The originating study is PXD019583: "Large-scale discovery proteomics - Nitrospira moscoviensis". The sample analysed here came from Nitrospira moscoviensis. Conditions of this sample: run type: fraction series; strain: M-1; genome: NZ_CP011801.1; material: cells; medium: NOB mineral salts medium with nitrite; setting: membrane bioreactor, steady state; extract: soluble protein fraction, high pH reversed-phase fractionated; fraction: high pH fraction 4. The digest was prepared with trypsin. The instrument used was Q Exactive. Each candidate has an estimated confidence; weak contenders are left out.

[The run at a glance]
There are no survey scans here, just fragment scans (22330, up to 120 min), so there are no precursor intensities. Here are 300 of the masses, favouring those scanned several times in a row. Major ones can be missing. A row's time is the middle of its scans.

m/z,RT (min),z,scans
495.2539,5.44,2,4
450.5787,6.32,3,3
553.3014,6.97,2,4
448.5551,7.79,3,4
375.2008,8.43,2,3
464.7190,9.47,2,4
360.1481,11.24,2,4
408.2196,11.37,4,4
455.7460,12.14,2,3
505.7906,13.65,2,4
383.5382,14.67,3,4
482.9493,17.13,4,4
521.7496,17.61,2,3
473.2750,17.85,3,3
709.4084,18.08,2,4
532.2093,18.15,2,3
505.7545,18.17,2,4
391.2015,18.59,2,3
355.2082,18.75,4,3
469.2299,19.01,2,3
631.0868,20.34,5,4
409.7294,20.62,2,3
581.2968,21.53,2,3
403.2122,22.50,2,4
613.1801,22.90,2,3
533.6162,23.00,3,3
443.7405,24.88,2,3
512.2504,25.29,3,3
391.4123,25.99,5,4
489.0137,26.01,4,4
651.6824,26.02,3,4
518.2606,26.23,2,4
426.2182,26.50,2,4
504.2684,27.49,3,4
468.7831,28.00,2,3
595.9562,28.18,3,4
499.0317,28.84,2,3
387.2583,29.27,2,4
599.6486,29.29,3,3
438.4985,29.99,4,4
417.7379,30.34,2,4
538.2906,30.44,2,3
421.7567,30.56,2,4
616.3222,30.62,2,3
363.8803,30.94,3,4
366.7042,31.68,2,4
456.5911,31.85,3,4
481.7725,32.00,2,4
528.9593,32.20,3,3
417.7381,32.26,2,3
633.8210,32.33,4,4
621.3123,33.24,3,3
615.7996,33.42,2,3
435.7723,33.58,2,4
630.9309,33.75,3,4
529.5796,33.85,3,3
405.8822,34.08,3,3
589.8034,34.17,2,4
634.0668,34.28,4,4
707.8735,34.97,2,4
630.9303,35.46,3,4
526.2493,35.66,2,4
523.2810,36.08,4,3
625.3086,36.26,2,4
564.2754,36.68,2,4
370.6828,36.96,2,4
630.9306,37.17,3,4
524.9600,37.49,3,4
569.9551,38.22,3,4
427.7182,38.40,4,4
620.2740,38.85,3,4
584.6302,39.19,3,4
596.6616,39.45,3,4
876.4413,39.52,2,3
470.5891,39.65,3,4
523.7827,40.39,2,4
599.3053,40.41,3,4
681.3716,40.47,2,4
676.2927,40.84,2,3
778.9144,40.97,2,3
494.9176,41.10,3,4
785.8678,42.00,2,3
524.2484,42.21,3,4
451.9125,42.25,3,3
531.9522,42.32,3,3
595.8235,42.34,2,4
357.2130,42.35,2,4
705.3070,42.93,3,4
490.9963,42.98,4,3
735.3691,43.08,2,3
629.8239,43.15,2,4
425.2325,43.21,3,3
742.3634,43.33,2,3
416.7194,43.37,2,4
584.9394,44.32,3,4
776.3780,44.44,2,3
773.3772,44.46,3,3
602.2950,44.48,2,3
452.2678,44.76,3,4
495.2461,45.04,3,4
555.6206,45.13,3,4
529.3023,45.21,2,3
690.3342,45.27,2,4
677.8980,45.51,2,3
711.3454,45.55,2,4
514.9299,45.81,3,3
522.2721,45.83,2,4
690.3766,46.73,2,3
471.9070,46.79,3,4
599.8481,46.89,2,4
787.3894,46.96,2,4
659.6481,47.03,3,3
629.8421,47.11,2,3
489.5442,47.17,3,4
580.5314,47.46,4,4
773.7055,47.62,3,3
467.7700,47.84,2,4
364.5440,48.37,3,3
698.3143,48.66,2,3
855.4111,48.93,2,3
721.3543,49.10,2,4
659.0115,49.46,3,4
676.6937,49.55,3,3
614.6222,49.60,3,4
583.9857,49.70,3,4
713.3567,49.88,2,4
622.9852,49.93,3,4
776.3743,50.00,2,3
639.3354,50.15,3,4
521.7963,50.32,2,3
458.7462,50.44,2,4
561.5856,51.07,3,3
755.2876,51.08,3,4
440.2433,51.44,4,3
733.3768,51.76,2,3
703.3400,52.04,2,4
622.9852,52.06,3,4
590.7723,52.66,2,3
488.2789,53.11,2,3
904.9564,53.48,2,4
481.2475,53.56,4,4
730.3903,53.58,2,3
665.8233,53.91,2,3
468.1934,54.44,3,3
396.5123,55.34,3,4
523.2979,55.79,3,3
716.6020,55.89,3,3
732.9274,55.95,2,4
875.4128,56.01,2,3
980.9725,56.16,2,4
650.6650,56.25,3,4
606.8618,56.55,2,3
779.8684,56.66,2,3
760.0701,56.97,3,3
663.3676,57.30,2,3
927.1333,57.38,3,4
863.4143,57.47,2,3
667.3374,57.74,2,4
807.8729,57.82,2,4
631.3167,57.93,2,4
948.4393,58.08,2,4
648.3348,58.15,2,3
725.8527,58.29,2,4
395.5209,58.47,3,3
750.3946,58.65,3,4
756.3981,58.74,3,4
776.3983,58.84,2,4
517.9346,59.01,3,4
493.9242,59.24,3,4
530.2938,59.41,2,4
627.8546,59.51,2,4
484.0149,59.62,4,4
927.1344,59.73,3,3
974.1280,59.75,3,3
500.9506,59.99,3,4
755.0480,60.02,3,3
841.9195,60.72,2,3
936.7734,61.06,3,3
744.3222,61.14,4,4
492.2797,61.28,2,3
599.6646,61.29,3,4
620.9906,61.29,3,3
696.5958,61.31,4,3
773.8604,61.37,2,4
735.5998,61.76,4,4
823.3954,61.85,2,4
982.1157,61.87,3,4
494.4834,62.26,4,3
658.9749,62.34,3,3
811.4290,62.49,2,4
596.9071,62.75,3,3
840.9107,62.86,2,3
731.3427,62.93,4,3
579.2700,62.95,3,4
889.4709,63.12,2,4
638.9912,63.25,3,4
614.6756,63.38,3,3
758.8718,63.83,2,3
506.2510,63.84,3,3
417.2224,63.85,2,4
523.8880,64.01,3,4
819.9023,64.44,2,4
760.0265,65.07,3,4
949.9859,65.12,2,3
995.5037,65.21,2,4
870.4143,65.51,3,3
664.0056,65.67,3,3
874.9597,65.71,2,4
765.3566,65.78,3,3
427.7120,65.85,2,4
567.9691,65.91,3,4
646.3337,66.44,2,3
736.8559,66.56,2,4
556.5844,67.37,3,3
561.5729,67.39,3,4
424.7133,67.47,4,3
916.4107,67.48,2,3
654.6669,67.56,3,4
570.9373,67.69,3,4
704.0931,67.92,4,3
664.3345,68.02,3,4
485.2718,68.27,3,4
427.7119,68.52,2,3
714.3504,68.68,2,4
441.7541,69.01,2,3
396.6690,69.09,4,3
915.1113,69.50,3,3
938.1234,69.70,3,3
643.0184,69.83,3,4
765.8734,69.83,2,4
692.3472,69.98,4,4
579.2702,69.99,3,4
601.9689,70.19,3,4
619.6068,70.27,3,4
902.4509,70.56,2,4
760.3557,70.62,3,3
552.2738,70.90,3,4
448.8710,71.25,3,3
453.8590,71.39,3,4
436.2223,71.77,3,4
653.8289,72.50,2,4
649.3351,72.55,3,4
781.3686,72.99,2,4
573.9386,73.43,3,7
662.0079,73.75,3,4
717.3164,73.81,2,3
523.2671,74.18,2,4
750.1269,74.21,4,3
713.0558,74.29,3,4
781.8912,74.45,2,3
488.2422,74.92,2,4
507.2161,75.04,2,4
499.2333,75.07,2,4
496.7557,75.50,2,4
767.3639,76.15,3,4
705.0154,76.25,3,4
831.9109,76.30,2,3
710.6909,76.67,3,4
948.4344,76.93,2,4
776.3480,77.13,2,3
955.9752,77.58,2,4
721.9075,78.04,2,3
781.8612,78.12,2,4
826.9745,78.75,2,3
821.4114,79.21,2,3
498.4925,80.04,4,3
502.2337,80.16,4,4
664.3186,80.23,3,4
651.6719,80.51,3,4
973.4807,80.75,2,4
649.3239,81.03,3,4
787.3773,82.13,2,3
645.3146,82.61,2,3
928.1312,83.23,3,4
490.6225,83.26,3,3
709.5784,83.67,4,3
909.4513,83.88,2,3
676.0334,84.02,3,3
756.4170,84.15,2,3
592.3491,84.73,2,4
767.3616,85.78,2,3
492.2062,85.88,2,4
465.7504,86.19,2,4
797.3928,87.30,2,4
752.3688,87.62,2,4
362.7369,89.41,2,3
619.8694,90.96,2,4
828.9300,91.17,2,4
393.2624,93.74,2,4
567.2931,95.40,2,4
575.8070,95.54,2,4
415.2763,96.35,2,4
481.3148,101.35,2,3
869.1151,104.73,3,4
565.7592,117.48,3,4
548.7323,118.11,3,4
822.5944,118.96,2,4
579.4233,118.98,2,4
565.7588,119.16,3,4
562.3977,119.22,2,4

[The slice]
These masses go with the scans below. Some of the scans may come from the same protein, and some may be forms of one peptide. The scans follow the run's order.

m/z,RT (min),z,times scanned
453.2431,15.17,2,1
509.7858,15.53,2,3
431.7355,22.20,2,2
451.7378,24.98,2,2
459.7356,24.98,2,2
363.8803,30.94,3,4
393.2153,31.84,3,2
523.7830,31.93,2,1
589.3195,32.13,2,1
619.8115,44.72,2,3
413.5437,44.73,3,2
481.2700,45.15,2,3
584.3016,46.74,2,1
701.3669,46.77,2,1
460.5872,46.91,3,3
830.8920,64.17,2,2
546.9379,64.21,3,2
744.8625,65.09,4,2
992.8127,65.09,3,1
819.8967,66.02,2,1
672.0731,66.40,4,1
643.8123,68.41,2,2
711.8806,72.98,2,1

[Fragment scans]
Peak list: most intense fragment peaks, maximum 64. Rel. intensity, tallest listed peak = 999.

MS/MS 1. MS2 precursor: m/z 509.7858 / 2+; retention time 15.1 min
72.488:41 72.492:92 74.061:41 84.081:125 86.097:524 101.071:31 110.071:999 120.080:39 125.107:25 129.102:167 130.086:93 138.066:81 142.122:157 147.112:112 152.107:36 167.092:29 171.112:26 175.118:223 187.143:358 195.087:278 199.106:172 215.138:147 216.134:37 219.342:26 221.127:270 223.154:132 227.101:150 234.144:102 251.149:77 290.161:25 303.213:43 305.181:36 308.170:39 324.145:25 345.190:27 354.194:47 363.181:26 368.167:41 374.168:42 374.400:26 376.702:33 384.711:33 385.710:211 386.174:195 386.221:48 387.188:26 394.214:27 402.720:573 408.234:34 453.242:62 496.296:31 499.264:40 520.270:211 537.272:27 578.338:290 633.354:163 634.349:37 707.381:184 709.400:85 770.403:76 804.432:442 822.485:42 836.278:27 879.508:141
Candidate: ITPEFQKR
Confidence: firm, 99%
Source protein: Peroxiredoxin (bcp3, A0A0K2GCR5)
Fragment assignments:
175.118  y1
303.213  y2
578.338  y4
707.381  y5
354.194  y5²⁺
804.432  y6
402.720  y6²⁺
453.242  y7²⁺
215.138  b2
345.190  y5-H2O²⁺
187.143  a2
374.168  PEF internal
74.061  Imm-T
84.081  Imm-K-NH3
86.097  Imm-L/I
101.071  Imm-Q
120.080  Imm-F
Looks chimeric with: TFHIGGTASK (2+, m/z 509.77): y1 147.112, y2 234.144, y3 305.181, b4 499.264, y6 520.270, y7 633.354

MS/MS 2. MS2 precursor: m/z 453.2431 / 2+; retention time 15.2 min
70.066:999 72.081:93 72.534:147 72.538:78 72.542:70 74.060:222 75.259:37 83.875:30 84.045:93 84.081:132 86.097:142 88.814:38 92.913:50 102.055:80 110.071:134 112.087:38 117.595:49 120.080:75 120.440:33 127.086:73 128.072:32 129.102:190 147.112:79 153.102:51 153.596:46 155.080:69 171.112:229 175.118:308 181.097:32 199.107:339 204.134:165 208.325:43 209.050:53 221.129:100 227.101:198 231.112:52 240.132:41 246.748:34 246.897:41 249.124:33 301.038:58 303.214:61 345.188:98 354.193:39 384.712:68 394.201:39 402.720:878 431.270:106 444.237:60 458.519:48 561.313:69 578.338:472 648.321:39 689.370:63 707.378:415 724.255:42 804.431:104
Against scan 1, this peptide measures about 113.09 Da lighter. Shared peaks include scan 1's y1, y2, y4, y5, y5²⁺, y6 and y6²⁺.
Candidate: TPEFQKR
Confidence: firm, 99%
Source protein: Peroxiredoxin (bcp3, A0A0K2GCR5)
Fragment assignments:
175.118  y1
303.214  y2
431.270  y3
578.338  y4
707.378  y5
354.193  y5²⁺
804.431  y6
402.720  y6²⁺
199.107  b2
561.313  y4-NH3
689.370  y5-H2O
345.188  y5-H2O²⁺
181.097  b2-H2O
74.060  a1
171.112  a2
444.237  parent-H2O²⁺
227.101  PE internal
70.066  Imm-P
84.045  Imm-E-H2O
84.081  Imm-K-NH3
102.055  Imm-E
112.087  Imm-R-NH3
120.080  Imm-F

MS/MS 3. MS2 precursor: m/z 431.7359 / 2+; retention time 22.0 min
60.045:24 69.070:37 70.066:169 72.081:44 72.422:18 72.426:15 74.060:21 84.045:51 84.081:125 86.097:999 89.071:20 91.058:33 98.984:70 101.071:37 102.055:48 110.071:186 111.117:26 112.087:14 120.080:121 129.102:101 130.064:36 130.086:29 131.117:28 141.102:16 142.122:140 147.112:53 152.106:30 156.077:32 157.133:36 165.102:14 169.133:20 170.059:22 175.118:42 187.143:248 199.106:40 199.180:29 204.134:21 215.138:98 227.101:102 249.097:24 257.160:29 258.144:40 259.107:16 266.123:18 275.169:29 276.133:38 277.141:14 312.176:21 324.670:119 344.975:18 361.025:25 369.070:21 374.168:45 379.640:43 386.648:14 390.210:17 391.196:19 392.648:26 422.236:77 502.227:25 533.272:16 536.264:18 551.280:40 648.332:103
Compared with scan 1, the neutral mass is about 156.10 Da lighter. The peaks in common include that scan's b2. Moved by the same mass, divided by the ion's charge: that scan's y2 to 147.112 (y1 here), y4 to 422.236 (y3 here), y5 to 551.280 (y4 here), y6 to 648.332 (y5 here), y6²⁺ to 324.670 (y5²⁺ here).
Candidate: ITPEFQK
Confidence: firm, 99%
Source protein: Peroxiredoxin (bcp3, A0A0K2GCR5)
Fragment assignments:
147.112  y1
275.169  y2
422.236  y3
551.280  y4
648.332  y5
324.670  y5²⁺
215.138  b2
129.102  y1-H2O
130.086  y1-NH3
257.160  y2-H2O
258.144  y2-NH3
533.272  y4-H2O
187.143  a2
199.106  TP internal
227.101  PE internal
276.133  FQ internal
374.168  PEF internal
502.227  PEFQ internal
70.066  Imm-P
74.060  Imm-T
84.045  Imm-E-H2O
84.081  Imm-K-NH3
86.097  Imm-L/I
101.071  Imm-Q
102.055  Imm-E
120.080  Imm-F

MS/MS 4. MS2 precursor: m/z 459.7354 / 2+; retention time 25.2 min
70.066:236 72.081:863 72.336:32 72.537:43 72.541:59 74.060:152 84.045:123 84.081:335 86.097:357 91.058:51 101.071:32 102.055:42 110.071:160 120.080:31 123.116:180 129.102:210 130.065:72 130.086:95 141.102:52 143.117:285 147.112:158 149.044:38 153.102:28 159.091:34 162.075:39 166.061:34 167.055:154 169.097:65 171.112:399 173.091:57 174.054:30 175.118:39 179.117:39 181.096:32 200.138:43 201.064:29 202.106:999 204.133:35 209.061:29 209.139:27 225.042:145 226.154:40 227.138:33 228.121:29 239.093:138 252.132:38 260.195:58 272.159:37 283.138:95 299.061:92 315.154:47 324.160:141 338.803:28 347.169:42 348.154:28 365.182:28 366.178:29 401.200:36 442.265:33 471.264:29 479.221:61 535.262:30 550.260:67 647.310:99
Candidate: VATPANW[Dioxidation]K
Confidence: good, 90%
Source protein: Peroxiredoxin (bcp3, A0A0K2GCR5)
Fragment assignments:
147.112  y1
365.182  y2
479.221  y3
550.260  y4
647.310  y5
324.160  y5²⁺
171.112  b2
272.159  b3
129.102  y1-H2O
130.086  y1-NH3
347.169  y2-H2O
348.154  y2-NH3
401.200  y7-H2O²⁺
153.102  b2-H2O
143.117  a2
283.138  PAN internal
70.066  Imm-P
72.081  Imm-V
74.060  Imm-T
84.081  Imm-K-NH3
159.091  Imm-W

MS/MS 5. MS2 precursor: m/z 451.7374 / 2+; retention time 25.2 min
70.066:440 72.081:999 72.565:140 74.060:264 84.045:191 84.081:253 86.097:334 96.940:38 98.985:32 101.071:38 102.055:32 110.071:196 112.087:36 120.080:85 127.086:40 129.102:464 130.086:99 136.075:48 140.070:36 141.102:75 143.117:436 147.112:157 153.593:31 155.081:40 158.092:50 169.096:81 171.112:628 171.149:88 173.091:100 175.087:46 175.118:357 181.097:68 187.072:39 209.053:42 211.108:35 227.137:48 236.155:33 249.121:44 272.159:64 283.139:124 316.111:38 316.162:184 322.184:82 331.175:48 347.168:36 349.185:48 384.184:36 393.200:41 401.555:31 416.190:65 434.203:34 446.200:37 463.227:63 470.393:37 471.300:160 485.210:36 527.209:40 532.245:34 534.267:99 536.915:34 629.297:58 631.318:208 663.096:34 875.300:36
Compared with scan 4, the neutral mass is about 16.00 Da lighter. The peaks in common include scan 4's b2, b3 and y1. Moved by the same mass, divided by the ion's charge: that scan's y2 to 349.185, y3 to 463.227, y4 to 534.267, y5 to 631.318, y5²⁺ to 316.162.
Candidate: VATPANW[Oxidation]K
Confidence: good, 90%
Source protein: Peroxiredoxin (bcp3, A0A0K2GCR5)
Fragment assignments:
147.112  y1
349.185  y2
463.227  y3
534.267  y4
631.318  y5
316.162  y5²⁺
171.112  b2
272.159  b3
129.102  y1-H2O
130.086  y1-NH3
331.175  y2-H2O
446.200  y3-NH3
393.200  y7-H2O²⁺
143.117  a2
141.102  PA-CO internal
155.081  AT-H2O internal
169.096  PA internal
173.091  AT internal
283.139  PAN internal
384.184  TPAN internal
485.210  PANW[Oxidation] internal
70.066  Imm-P
72.081  Imm-V
74.060  Imm-T
84.081  Imm-K-NH3

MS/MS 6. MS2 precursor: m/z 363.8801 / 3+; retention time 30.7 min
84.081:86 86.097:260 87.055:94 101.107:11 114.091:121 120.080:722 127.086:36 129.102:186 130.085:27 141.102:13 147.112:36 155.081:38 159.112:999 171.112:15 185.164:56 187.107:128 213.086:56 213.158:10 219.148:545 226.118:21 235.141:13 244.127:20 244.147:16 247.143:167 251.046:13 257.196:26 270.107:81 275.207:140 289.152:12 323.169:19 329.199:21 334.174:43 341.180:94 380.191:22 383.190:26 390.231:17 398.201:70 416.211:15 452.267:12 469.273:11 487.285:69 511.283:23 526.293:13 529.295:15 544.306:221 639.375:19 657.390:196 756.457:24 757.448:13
Candidate: SVFVIGPDKK
Confidence: firm, 99%
Source protein: Peroxiredoxin (bcp3, A0A0K2GCR5)
Fragment assignments:
147.112  y1
275.207  y2
390.231  y3
487.285  y4
244.147  y4²⁺
544.306  y5
657.390  y6
329.199  y6²⁺
756.457  y7
452.267  y8²⁺
187.107  b2
334.174  b3
129.102  y1-H2O
130.085  y1-NH3
257.196  y2-H2O
469.273  y4-H2O
235.141  y4-H2O²⁺
526.293  y5-H2O
639.375  y6-H2O
159.112  a2
127.086  GP-CO internal
155.081  GP internal
171.112  IG internal
185.164  VI-CO internal
213.086  PD internal
213.158  VI internal
219.148  VF-CO internal
244.127  DK internal
247.143  VF internal
270.107  GPD internal
341.180  PDK internal
383.190  IGPD internal
398.201  GPDK internal
84.081  Imm-K-NH3
86.097  Imm-L/I
101.107  Imm-K
120.080  Imm-F

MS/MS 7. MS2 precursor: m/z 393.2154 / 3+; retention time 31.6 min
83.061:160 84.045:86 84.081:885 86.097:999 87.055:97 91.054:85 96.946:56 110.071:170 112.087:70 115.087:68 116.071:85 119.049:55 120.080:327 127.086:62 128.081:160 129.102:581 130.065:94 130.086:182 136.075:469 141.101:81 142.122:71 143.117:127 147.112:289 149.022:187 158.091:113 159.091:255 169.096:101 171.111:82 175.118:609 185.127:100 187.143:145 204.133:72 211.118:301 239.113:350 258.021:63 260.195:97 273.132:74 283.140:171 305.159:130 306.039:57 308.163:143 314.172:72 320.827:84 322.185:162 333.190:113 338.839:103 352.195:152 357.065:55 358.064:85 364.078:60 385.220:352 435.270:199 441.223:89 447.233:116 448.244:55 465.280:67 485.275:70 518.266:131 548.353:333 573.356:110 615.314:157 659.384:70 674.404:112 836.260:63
Candidate: YKVATPANWK
Confidence: firm, 99%
Source protein: Peroxiredoxin (bcp3, A0A0K2GCR5)
Fragment assignments:
147.112  y1
333.190  y2
447.233  y3
518.266  y4
615.314  y5
308.163  y5²⁺
129.102  y1-H2O
130.086  y1-NH3
84.081  Imm-K-NH3
87.055  Imm-N
136.075  Imm-Y
159.091  Imm-W

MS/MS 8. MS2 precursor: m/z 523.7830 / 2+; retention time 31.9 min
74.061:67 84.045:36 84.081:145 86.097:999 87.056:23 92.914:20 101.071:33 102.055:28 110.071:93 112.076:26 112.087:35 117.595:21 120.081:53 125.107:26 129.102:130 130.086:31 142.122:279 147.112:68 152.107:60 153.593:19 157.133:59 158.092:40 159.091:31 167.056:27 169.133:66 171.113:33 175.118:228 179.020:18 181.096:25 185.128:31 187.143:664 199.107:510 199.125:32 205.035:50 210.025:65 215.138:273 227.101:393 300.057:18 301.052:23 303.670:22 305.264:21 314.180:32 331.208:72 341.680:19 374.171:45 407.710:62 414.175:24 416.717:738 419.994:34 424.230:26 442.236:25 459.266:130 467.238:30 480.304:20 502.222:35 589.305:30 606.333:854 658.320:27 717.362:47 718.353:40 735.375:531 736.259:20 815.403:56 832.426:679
Compared with scan 1, this peptide measures about 27.99 Da heavier. Shared peaks include that scan's b2 and y1. Shifted by that mass, divided by the ion's charge: scan 1's y2 to 331.208, y4 to 606.333, y5 to 735.375, y6 to 832.426, y6²⁺ to 416.717.
Candidate: ITPEFQK[Formyl]R
Confidence: good, 90%
Source protein: Peroxiredoxin (bcp3, A0A0K2GCR5)
Fragment assignments:
175.118  y1
331.208  y2
459.266  y3
606.333  y4
303.670  y4²⁺
735.375  y5
832.426  y6
416.717  y6²⁺
467.238  y7²⁺
215.138  b2
158.092  y1-NH3
314.180  y2-NH3
442.236  y3-NH3
589.305  y4-NH3
717.362  y5-H2O
718.353  y5-NH3
815.403  y6-NH3
407.710  y6-H2O²⁺
187.143  a2
171.113  TP-CO internal
181.096  TP-H2O internal
199.107  TP internal
227.101  PE internal
374.171  PEF internal
658.320  PEFQK[Formyl] internal
74.061  Imm-T
84.045  Imm-E-H2O
86.097  Imm-L/I
101.071  Imm-Q
102.055  Imm-E
112.087  Imm-R-NH3
120.081  Imm-F

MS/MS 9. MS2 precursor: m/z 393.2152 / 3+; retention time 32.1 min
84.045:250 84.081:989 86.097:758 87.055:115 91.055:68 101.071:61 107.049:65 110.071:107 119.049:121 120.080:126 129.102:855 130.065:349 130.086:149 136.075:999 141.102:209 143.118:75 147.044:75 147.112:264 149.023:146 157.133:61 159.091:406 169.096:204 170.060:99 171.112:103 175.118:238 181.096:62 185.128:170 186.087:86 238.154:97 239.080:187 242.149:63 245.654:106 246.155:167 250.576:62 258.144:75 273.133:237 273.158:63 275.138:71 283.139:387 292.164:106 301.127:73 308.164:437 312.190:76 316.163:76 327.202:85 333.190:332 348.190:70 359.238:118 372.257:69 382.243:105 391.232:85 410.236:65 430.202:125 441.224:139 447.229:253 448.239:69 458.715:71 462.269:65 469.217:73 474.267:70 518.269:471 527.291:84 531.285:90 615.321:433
The same precursor as scan 7 and at about the same time. Shared peaks include that scan's y1, y2, y3, y4, y5 and y5²⁺.
Candidate: YKVATPANWK
Confidence: firm, 99%
Source protein: Peroxiredoxin (bcp3, A0A0K2GCR5)
Fragment assignments:
147.112  y1
333.190  y2
447.229  y3
518.269  y4
615.321  y5
308.164  y5²⁺
292.164  b2
391.232  b3
462.269  b4
129.102  y1-H2O
130.086  y1-NH3
316.163  y2-NH3
430.202  y3-NH3
275.138  b2-NH3
273.158  b5-H2O²⁺
283.139  PAN internal
469.217  PANW internal
84.081  Imm-K-NH3
87.055  Imm-N
136.075  Imm-Y
159.091  Imm-W

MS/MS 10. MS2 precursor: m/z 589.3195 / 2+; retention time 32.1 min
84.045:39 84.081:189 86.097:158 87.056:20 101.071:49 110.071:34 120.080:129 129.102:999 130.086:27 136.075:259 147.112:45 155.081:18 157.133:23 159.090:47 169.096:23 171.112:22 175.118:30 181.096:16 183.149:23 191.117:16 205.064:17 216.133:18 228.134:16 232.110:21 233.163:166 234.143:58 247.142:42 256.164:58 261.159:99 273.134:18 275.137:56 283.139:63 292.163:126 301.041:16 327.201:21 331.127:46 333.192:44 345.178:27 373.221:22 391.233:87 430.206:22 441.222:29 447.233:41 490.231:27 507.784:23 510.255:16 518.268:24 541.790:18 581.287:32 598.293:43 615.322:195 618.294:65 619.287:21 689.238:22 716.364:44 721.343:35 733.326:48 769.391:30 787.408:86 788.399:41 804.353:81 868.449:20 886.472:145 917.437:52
Same neutral mass as scan 7, in a different charge state. The peaks in common include that scan's y1, y2, y3, y4 and y5.
Candidate: YKVATPANWK
Confidence: firm, 99%
Source protein: Peroxiredoxin (bcp3, A0A0K2GCR5)
Fragment assignments:
147.112  y1
333.192  y2
447.233  y3
518.268  y4
615.322  y5
716.364  y6
787.408  y7
886.472  y8
507.784  y9²⁺
292.163  b2
391.233  b3
129.102  y1-H2O
130.086  y1-NH3
430.206  y3-NH3
598.293  y5-NH3
769.391  y7-H2O
868.449  y8-H2O
275.137  b2-NH3
373.221  b3-H2O
283.139  PAN internal
84.081  Imm-K-NH3
87.056  Imm-N
136.075  Imm-Y
159.090  Imm-W

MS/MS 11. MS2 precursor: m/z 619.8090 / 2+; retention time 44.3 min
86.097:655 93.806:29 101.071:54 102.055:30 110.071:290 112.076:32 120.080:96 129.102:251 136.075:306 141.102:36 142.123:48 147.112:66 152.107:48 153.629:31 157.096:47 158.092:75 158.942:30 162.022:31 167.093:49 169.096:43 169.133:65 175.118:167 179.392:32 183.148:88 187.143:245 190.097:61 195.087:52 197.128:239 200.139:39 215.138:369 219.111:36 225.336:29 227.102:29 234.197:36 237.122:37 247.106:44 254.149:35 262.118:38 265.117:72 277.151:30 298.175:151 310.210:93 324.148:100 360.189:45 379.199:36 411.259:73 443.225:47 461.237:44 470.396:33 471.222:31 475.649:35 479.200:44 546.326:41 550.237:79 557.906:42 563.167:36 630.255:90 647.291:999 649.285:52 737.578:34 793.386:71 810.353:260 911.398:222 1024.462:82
Candidate: LTLTYPASC[Carbamidomethyl]GR
Confidence: firm, 99%
Source protein: Peroxiredoxin (bcp3, A0A0K2GCR5)
Fragment assignments:
175.118  y1
479.200  y4
550.237  y5
647.291  y6
324.148  y6²⁺
810.353  y7
911.398  y8
215.138  b2
158.092  y1-NH3
197.128  b2-H2O
310.210  b3-H2O
411.259  b4-H2O
187.143  a2
141.102  PA-CO internal
169.096  PA internal
237.122  TY-CO internal
247.106  TY-H2O internal
265.117  TY internal
86.097  Imm-L/I
136.075  Imm-Y

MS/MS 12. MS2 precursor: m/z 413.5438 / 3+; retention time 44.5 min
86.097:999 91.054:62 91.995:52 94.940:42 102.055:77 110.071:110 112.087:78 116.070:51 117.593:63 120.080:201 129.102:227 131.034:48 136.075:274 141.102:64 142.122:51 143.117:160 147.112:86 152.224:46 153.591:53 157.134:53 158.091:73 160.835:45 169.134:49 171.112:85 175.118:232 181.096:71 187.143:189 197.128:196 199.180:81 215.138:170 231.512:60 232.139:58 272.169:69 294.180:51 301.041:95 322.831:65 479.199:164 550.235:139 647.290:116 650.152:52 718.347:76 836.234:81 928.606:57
The same neutral mass as scan 11, in a different charge state and at about the same time. Recurring here: scan 11's b2, y1, y4, y5 and y6.
Candidate: LTLTYPASC[Carbamidomethyl]GR
Confidence: firm, 99%
Source protein: Peroxiredoxin (bcp3, A0A0K2GCR5)
Fragment assignments:
175.118  y1
232.139  y2
479.199  y4
550.235  y5
647.290  y6
215.138  b2
158.091  y1-NH3
197.128  b2-H2O
187.143  a2
86.097  Imm-L/I
112.087  Imm-R-NH3
136.075  Imm-Y

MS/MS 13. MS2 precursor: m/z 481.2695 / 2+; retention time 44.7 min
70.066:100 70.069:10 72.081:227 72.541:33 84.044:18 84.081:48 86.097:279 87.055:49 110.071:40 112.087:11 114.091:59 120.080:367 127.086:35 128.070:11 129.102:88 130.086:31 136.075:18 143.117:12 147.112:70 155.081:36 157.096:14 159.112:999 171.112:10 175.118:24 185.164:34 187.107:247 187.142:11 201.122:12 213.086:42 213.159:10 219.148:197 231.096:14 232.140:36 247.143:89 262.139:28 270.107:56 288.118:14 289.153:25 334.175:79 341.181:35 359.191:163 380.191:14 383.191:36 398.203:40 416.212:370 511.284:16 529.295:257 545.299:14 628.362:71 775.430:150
Compared with scan 6, this peptide measures about 128.09 Da lighter. Recurring here: scan 6's b2, b3 and y1. Moved by the same mass: scan 6's y3 to 262.139 (y2 here), y4 to 359.191 (y3 here), y5 to 416.212 (y4 here), y6 to 529.295 (y5 here), y7 to 628.362 (y6 here).
Candidate: SVFVIGPDK
Confidence: firm, 99%
Source protein: Peroxiredoxin (bcp3, A0A0K2GCR5)
Fragment assignments:
147.112  y1
262.139  y2
359.191  y3
416.212  y4
529.295  y5
628.362  y6
775.430  y7
187.107  b2
334.175  b3
129.102  y1-H2O
130.086  y1-NH3
341.181  y3-H2O
398.203  y4-H2O
511.284  y5-H2O
159.112  a2
127.086  GP-CO internal
143.117  IG-CO internal
155.081  GP internal
171.112  IG internal
185.164  VI-CO internal
213.086  PD internal
213.159  VI internal
219.148  VF-CO internal
247.143  VF internal
270.107  GPD internal
383.191  IGPD internal
70.066  Imm-P
72.081  Imm-V
84.081  Imm-K-NH3
86.097  Imm-L/I
120.080  Imm-F

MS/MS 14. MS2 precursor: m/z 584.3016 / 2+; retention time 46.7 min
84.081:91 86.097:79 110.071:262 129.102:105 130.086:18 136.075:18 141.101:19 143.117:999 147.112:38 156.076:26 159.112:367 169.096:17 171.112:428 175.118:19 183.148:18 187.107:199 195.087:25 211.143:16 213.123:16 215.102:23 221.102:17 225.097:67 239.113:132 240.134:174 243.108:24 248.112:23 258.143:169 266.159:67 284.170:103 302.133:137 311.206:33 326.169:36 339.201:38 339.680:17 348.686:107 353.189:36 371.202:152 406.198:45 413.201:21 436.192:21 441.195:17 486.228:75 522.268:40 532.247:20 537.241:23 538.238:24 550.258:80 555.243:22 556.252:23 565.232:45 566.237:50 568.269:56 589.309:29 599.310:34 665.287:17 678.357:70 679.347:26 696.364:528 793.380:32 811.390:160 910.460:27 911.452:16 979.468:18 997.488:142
Candidate: AVSVDPLDSHK
Confidence: firm, 99%
Source protein: Peroxiredoxin (bcp3, A0A0K2GCR5)
Fragment assignments:
147.112  y1
284.170  y2
371.202  y3
486.228  y4
599.310  y5
696.364  y6
348.686  y6²⁺
811.390  y7
406.198  y7²⁺
910.460  y8
997.488  y9
171.112  b2
258.143  b3
129.102  y1-H2O
130.086  y1-NH3
266.159  y2-H2O
353.189  y3-H2O
678.357  y6-H2O
339.680  y6-H2O²⁺
793.380  y7-H2O
240.134  b3-H2O
339.201  b4-H2O
143.117  a2
159.112  VS-CO internal
169.096  VS-H2O internal
183.148  PL-CO internal
187.107  VS internal
211.143  PL internal
215.102  VD internal
225.097  SH internal
302.133  SVD internal
326.169  DPL internal
413.201  PLDS internal
441.195  DPLD internal
550.258  PLDSH internal
84.081  Imm-K-NH3
86.097  Imm-L/I
110.071  Imm-H

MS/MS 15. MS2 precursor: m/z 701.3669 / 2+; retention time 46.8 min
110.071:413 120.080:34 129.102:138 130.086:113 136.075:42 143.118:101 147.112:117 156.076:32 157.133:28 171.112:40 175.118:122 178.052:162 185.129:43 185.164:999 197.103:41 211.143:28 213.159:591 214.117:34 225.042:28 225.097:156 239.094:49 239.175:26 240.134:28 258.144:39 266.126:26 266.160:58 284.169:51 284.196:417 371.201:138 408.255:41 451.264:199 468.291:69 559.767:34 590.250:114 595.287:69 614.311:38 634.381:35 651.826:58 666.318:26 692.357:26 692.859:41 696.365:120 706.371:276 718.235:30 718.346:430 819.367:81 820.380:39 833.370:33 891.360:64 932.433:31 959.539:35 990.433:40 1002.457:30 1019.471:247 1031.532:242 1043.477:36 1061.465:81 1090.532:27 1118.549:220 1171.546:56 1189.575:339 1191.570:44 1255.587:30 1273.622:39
Compared with scan 14, this peptide measures about 234.13 Da heavier. Recurring here: that scan's y1, y2, y3 and y6.
Candidate: VIAVSVDPLDSHK with a sodium ion in place of a proton (+21.982 Da) (unlocalised)
Confidence: good, 90%
Source protein: Peroxiredoxin (bcp3, A0A0K2GCR5)
Fragment assignments:
147.112  y1
284.169  y2
371.201  y3
696.365  y6
833.370  y7
932.433  y8
1019.471  y9
559.767  y10²⁺
1189.575  y11
595.287  y11²⁺
651.826  y12²⁺
213.159  b2
284.196  b3
706.371  b7
1031.532  b10
1118.549  b11
129.102  y1-H2O
130.086  y1-NH3
266.160  y2-H2O
1002.457  y9-NH3
1171.546  y11-H2O
185.164  a2
692.357  parent-H2O²⁺
692.859  parent-NH3²⁺
143.118  AV-CO internal
157.133  IA-CO internal
171.112  AV internal
185.129  IA internal
197.103  SH-CO internal
211.143  PL internal
225.097  SH internal
240.134  AVS-H2O internal
258.144  AVS internal
110.071  Imm-H

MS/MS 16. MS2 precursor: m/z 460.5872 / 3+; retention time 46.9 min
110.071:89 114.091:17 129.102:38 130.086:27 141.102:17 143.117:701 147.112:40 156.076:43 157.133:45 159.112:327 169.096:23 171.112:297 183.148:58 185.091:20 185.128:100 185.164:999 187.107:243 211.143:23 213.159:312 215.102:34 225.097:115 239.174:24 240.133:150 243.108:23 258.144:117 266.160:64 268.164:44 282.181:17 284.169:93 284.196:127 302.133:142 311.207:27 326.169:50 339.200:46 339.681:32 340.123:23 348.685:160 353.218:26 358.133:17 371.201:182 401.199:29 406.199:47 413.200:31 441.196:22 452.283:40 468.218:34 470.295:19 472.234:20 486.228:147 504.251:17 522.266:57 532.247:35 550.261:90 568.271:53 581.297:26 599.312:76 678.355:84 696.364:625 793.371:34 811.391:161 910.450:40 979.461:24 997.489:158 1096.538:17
Compared with scan 15, the neutral mass is about 21.98 Da lighter. Recurring here: that scan's b2, b3, y1, y2, y3 and y6. Moved by the same mass: scan 15's y7 to 811.391, y8 to 910.450, y9 to 997.489.
Candidate: VIAVSVDPLDSHK
Confidence: firm, 99%
Source protein: Peroxiredoxin (bcp3, A0A0K2GCR5)
Fragment assignments:
147.112  y1
284.169  y2
371.201  y3
486.228  y4
599.312  y5
696.364  y6
348.685  y6²⁺
811.391  y7
406.199  y7²⁺
910.450  y8
997.489  y9
213.159  b2
284.196  b3
470.295  b5
129.102  y1-H2O
130.086  y1-NH3
266.160  y2-H2O
468.218  y4-H2O
581.297  y5-H2O
678.355  y6-H2O
339.681  y6-H2O²⁺
452.283  b5-H2O
185.164  a2
143.117  AV-CO internal
157.133  IA-CO internal
159.112  VS-CO internal
169.096  VS-H2O internal
171.112  AV internal
183.148  PL-CO internal
185.128  IA internal
187.107  VS internal
211.143  PL internal
215.102  VD internal
225.097  SH internal
240.133  AVS-H2O internal
258.144  AVS internal
302.133  SVD internal
326.169  DPL internal
340.123  DSH internal
401.199  VSVD internal
413.200  PLDS internal
441.196  DPLD internal
550.261  PLDSH internal
110.071  Imm-H

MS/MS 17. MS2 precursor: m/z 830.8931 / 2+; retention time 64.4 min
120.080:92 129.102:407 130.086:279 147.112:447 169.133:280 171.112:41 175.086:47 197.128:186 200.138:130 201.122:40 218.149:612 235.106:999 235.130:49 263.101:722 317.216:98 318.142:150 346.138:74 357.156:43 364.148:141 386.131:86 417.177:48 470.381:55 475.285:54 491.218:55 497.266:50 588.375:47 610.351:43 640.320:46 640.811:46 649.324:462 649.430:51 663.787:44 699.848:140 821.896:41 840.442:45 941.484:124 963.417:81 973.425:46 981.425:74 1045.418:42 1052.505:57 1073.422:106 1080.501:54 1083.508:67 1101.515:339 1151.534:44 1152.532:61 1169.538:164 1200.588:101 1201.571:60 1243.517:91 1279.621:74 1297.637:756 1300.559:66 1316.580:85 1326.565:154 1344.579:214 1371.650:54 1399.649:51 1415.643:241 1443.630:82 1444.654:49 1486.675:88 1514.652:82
Candidate: DFTPVC[Carbamidomethyl]TTELGTVAK with a sodium ion in place of a proton (+21.982 Da); the site is not settled
Confidence: good, 90%
Source protein: Peroxiredoxin (bcp3, A0A0K2GCR5)
Fragment assignments:
147.112  y1
218.149  y2
317.216  y3
475.285  y5
588.375  y6
840.442  y8
941.484  y9
1101.515  y10
1200.588  y11
1297.637  y12
649.324  y12²⁺
699.848  y13²⁺
263.101  b2
364.148  b3
1073.422  b9
1243.517  b11
1344.579  b12
1443.630  b13
1514.652  b14
129.102  y1-H2O
130.086  y1-NH3
200.138  y2-H2O
201.122  y2-NH3
1083.508  y10-H2O
1279.621  y12-H2O
640.320  y12-H2O²⁺
640.811  y12-NH3²⁺
346.138  b3-H2O
1326.565  b12-H2O
235.106  a2
1045.418  a9
1316.580  a12
1415.643  a13
1486.675  a14
821.896  parent-H2O²⁺
169.133  PV-CO internal
171.112  LG internal
197.128  PV internal
357.156  PVC[Carbamidomethyl] internal
120.080  Imm-F

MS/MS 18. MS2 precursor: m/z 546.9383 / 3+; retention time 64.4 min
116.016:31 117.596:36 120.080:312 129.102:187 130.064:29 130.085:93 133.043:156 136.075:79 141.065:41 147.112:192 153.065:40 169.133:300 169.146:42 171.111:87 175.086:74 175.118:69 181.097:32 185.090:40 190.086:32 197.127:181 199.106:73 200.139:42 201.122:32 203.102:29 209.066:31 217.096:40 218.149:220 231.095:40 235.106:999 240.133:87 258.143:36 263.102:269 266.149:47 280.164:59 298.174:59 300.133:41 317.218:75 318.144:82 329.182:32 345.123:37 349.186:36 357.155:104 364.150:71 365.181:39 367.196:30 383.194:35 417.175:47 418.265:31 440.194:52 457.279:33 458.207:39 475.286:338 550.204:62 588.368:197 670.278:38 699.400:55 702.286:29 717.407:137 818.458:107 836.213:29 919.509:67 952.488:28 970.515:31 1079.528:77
Against scan 17, the neutral mass is about 21.98 Da lighter. Shared peaks include scan 17's b2, b3, y1, y2, y3, y5 and y6. Shifted by that mass: that scan's y8 to 818.458, y9 to 919.509, y10 to 1079.528.
Candidate: DFTPVC[Carbamidomethyl]TTELGTVAK
Confidence: firm, 99%
Source protein: Peroxiredoxin (bcp3, A0A0K2GCR5)
Fragment assignments:
147.112  y1
218.149  y2
317.218  y3
418.265  y4
475.286  y5
588.368  y6
717.407  y7
818.458  y8
919.509  y9
1079.528  y10
263.102  b2
364.150  b3
129.102  y1-H2O
130.085  y1-NH3
200.139  y2-H2O
201.122  y2-NH3
457.279  y5-H2O
699.400  y7-H2O
702.286  b6-H2O
235.106  a2
169.133  PV-CO internal
171.111  LG internal
181.097  TP-H2O internal
185.090  TT-H2O internal
197.127  PV internal
199.106  TP internal
203.102  TT internal
231.095  TE internal
240.133  GTV-H2O internal
258.143  GTV internal
280.164  TPV-H2O internal
298.174  TPV internal
329.182  GTVA internal
357.155  PVC[Carbamidomethyl] internal
458.207  TPVC[Carbamidomethyl] internal
120.080  Imm-F
133.043  Imm-C(cam)

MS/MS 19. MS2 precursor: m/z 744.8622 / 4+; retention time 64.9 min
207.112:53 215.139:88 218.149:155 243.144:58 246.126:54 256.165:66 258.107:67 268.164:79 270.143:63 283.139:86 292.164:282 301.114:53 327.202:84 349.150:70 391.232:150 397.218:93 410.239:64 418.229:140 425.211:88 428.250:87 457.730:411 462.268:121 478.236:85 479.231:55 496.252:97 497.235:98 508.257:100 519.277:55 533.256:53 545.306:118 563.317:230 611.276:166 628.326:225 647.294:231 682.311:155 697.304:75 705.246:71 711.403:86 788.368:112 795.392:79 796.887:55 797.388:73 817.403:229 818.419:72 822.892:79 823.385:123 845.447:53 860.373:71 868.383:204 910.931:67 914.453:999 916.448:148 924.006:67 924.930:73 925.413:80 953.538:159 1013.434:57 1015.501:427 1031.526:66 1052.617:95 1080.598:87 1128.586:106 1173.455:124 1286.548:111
Against scan 9, the neutral mass is about 1798.80 Da heavier. Shared peaks include that scan's b2, b3 and b4.
Candidate: YKVATPANWKDGEDC[Carbamidomethyl]IITPAVNDAEAK
Confidence: firm, 99%
Source protein: Peroxiredoxin (bcp3, A0A0K2GCR5)
Fragment assignments:
218.149  y2
418.229  y4
533.256  y5
647.294  y6
817.403  y8
914.453  y9
457.730  y9²⁺
1015.501  y10
508.257  y10²⁺
1128.586  y11
823.385  y15²⁺
292.164  b2
391.232  b3
462.268  b4
563.317  b5
845.447  b8
1031.526  b9
788.368  b14²⁺
868.383  b15²⁺
924.930  b16²⁺
545.306  b5-H2O
215.139  IT internal
268.164  PAV internal
270.143  ATP internal
283.139  PAN internal
301.114  NDA internal
497.235  PAVND internal

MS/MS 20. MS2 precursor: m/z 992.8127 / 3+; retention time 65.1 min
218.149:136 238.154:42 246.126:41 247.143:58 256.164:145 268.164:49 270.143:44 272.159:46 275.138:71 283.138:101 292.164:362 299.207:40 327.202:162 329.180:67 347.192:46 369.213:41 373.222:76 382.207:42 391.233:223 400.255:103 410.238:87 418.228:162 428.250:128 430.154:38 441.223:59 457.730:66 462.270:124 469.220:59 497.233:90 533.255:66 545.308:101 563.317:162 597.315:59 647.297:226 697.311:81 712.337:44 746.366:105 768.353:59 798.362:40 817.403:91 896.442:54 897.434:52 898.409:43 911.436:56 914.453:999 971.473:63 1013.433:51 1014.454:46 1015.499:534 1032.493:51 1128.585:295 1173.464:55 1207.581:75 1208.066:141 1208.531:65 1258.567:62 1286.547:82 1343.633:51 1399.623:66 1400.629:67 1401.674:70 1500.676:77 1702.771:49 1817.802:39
The same neutral mass as scan 19, at another charge and at about the same time. The peaks in common include that scan's y4, y5, y6, y8, y9, y9²⁺, y10 and y11.
Candidate: YKVATPANWKDGEDC[Carbamidomethyl]IITPAVNDAEAK
Confidence: firm, 99%
Source protein: Peroxiredoxin (bcp3, A0A0K2GCR5)
Fragment assignments:
218.149  y2
347.192  y3
418.228  y4
533.255  y5
647.297  y6
746.366  y7
817.403  y8
914.453  y9
457.730  y9²⁺
1015.499  y10
1128.585  y11
1817.802  y17
292.164  b2
391.233  b3
462.270  b4
563.317  b5
329.180  y3-H2O
896.442  y9-H2O
897.434  y9-NH3
275.138  b2-NH3
373.222  b3-H2O
545.308  b5-H2O
268.164  PAV internal
270.143  ATP internal
272.159  VAT internal
283.138  PAN internal
299.207  KVA internal
369.213  VATP internal
382.207  PAVN internal
400.255  KVAT internal
430.154  NDAE internal
469.220  PANW internal
497.233  PAVND internal
597.315  PANWK internal
712.337  PANWKD internal

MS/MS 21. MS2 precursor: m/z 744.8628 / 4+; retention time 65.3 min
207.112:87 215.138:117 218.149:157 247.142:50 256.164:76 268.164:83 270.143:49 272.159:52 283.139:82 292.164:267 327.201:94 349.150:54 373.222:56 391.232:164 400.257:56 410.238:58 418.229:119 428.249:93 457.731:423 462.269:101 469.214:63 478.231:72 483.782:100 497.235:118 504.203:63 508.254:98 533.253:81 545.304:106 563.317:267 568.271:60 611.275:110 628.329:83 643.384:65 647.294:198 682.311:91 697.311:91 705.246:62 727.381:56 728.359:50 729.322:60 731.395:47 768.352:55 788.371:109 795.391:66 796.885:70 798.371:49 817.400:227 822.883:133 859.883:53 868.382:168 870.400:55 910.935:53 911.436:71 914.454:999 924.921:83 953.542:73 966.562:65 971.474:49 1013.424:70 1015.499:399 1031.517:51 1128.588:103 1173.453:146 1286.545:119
Same precursor as scan 19 and at about the same time. Recurring here: that scan's y5, y6, y8, y9, y9²⁺, y10, y10²⁺ and y11.
Candidate: YKVATPANWKDGEDC[Carbamidomethyl]IITPAVNDAEAK
Confidence: firm, 99%
Source protein: Peroxiredoxin (bcp3, A0A0K2GCR5)
Fragment assignments:
218.149  y2
418.229  y4
533.253  y5
647.294  y6
817.400  y8
914.454  y9
457.731  y9²⁺
1015.499  y10
508.254  y10²⁺
1128.588  y11
292.164  b2
391.232  b3
462.269  b4
563.317  b5
1031.517  b9
788.371  b14²⁺
868.382  b15²⁺
924.921  b16²⁺
728.359  y7-H2O
373.222  b3-H2O
545.304  b5-H2O
215.138  IT internal
268.164  PAV internal
270.143  ATP internal
272.159  VAT internal
283.139  PAN internal
469.214  PANW internal
497.235  PAVND internal
568.271  PAVNDA internal

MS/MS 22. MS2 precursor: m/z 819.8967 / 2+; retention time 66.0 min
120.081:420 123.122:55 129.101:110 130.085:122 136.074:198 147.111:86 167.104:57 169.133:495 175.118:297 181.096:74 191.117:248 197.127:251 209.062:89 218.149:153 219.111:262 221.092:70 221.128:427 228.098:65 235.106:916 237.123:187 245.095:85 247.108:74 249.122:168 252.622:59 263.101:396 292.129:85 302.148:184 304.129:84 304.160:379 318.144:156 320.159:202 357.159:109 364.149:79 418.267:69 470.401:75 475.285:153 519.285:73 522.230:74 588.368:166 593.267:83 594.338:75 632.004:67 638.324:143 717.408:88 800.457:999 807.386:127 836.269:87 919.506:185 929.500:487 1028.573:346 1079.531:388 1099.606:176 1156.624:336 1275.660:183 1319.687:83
Same neutral mass as scan 18, at another charge, but 2 min later. Recurring here: scan 18's y1, y2, y4, y5, y6, y7, y9 and y10.
Candidate: DFTPVC[Carbamidomethyl]TTELGTVAK
Confidence: good, 90%
Source protein: Peroxiredoxin (bcp3, A0A0K2GCR5)
Fragment assignments:
147.111  y1
218.149  y2
418.267  y4
475.285  y5
588.368  y6
717.408  y7
919.506  y9
1079.531  y10
1275.660  y12
638.324  y12²⁺
263.101  b2
364.149  b3
129.101  y1-H2O
130.085  y1-NH3
800.457  y8-H2O
245.095  b2-H2O
235.106  a2
169.133  PV-CO internal
197.127  PV internal
221.128  FT-CO internal
249.122  FT internal
357.159  PVC[Carbamidomethyl] internal
120.081  Imm-F
Looks chimeric with: AFTYGAVEPALSGTVR (2+, m/z 819.93): y1 175.118, b2 219.111, b3 320.159, y5 519.285, y9 929.500, y10 1028.573, y11 1099.606, y12 1156.624, y13 1319.687

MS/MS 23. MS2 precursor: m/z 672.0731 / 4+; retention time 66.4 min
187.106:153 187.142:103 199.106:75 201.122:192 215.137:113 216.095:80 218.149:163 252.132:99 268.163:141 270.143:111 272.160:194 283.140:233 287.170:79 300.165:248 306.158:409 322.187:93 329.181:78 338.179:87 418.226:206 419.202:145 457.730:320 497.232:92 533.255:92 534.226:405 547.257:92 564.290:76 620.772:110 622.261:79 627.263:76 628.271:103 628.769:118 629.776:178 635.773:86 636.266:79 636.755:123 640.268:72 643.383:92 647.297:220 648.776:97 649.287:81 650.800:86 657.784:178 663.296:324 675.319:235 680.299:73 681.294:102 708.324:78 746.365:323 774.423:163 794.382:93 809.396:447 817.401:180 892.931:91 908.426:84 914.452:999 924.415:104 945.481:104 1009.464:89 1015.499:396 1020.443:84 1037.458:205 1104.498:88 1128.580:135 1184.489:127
Against scan 20, the neutral mass is about 291.15 Da lighter. Recurring here: that scan's y5, y6, y7, y8, y9, y9²⁺, y10 and y11. Shifted by that mass: that scan's b5 to 272.160 (b3 here).
Candidate: VATPANWKDGEDC[Carbamidomethyl]IITPAVNDAEAK
Confidence: good, 90%
Source protein: Peroxiredoxin (bcp3, A0A0K2GCR5)
Fragment assignments:
218.149  y2
418.226  y4
533.255  y5
647.297  y6
746.365  y7
817.401  y8
914.452  y9
457.730  y9²⁺
1015.499  y10
1128.580  y11
272.160  b3
201.122  y2-NH3
329.181  y3-H2O
252.132  ATP-H2O internal
268.163  PAV internal
270.143  ATP internal
283.140  PAN internal
497.232  PAVND internal

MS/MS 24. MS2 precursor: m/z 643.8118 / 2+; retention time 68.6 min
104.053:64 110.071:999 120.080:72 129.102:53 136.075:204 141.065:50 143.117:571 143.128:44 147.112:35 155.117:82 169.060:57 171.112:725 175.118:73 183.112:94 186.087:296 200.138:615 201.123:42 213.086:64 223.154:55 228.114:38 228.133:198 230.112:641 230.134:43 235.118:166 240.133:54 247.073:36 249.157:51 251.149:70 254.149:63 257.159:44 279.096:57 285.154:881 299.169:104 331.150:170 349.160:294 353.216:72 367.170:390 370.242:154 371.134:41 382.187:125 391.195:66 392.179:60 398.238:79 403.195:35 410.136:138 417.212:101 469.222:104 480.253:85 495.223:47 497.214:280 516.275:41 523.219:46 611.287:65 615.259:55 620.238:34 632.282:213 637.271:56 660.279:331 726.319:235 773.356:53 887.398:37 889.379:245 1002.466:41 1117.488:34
Candidate: VANLYDMIHPN
Confidence: firm, 99%
Source protein: Peroxiredoxin (bcp3, A0A0K2GCR5)
Fragment assignments:
230.112  y2
367.170  y3
480.253  y4
726.319  y6
889.379  y7
1002.466  y8
171.112  b2
285.154  b3
398.238  b4
213.086  y2-NH3
349.160  y3-H2O
143.117  a2
257.159  a3
370.242  a4
186.087  AN internal
200.138  NL-CO internal
223.154  IH-CO internal
228.133  NL internal
235.118  HP internal
247.073  DM internal
251.149  IH internal
279.096  YD internal
299.169  ANL internal
382.187  MIH internal
391.195  NLY internal
392.179  LYD internal
410.136  YDM internal
497.214  DMIH internal
523.219  LYDM internal
104.053  Imm-M
110.071  Imm-H
136.075  Imm-Y

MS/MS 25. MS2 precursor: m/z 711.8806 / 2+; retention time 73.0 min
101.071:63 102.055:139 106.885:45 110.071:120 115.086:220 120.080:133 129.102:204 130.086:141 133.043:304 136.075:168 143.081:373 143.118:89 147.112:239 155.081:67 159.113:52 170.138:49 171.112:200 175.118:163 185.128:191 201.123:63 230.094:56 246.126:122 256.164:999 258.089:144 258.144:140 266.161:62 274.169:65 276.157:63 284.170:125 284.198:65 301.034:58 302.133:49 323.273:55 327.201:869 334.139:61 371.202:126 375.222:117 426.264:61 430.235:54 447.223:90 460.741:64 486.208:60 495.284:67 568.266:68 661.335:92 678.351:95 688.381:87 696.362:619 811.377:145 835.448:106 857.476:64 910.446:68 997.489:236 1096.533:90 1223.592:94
Relative to scan 16, this peptide measures about 43.01 Da heavier. Recurring here: scan 16's y1, y2, y3, y6 and y9. Moved by the same mass: scan 16's b2 to 256.164, b3 to 327.201.
Candidate: [Carbamyl]-VIAVSVDPLDSHK
Confidence: good, 90%
Source protein: Peroxiredoxin (bcp3, A0A0K2GCR5)
Fragment assignments:
147.112  y1
284.170  y2
371.202  y3
696.362  y6
997.489  y9
143.081  b1
256.164  b2
327.201  b3
426.264  b4
129.102  y1-H2O
130.086  y1-NH3
266.161  y2-H2O
678.351  y6-H2O
447.223  y8-NH3²⁺
495.284  b5-H2O
115.086  a1
143.118  AV-CO internal
171.112  AV internal
185.128  IA internal
258.144  AVS internal
302.133  SVD internal
110.071  Imm-H

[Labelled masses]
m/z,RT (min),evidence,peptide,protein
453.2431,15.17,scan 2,TPEFQKR,bcp3
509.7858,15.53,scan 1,ITPEFQKR,bcp3
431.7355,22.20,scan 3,ITPEFQK,bcp3
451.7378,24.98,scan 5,VATPANW[Oxidation]K,bcp3
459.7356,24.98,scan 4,VATPANW[Dioxidation]K,bcp3
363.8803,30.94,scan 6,SVFVIGPDKK,bcp3
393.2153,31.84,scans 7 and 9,YKVATPANWK,bcp3
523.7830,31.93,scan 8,ITPEFQK[Formyl]R,bcp3
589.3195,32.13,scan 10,YKVATPANWK,bcp3
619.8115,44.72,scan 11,LTLTYPASC[Carbamidomethyl]GR,bcp3
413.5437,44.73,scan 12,LTLTYPASC[Carbamidomethyl]GR,bcp3
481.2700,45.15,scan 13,SVFVIGPDK,bcp3
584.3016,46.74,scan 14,AVSVDPLDSHK,bcp3
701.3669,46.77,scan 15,VIAVSVDPLDSHK with a sodium ion in place of a proton (+21.982 Da) (unlocalised),bcp3
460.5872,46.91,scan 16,VIAVSVDPLDSHK,bcp3
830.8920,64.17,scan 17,DFTPVC[Carbamidomethyl]TTELGTVAK with a sodium ion in place of a proton (+21.982 Da) (unlocalised),bcp3
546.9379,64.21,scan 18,DFTPVC[Carbamidomethyl]TTELGTVAK,bcp3
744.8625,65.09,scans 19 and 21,YKVATPANWKDGEDC[Carbamidomethyl]IITPAVNDAEAK,bcp3
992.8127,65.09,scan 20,YKVATPANWKDGEDC[Carbamidomethyl]IITPAVNDAEAK,bcp3
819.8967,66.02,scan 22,DFTPVC[Carbamidomethyl]TTELGTVAK,bcp3
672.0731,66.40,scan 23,VATPANWKDGEDC[Carbamidomethyl]IITPAVNDAEAK,bcp3
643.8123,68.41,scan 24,VANLYDMIHPN,bcp3
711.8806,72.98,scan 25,[Carbamyl]-VIAVSVDPLDSHK,bcp3

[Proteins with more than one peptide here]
- Scans 1, 2, 3, 4, 5, 6, 7, 8, 9, 10, 11, 12, 13, 14, 15, 16, 17, 18, 19, 20, 21, 22, 23, 24 and 25: 14 peptides of Peroxiredoxin (bcp3, A0A0K2GCR5). These scans cover residues 40-62, 66-78, 104-114, 123-132, 135-145 and 163-189 of its 211 residues.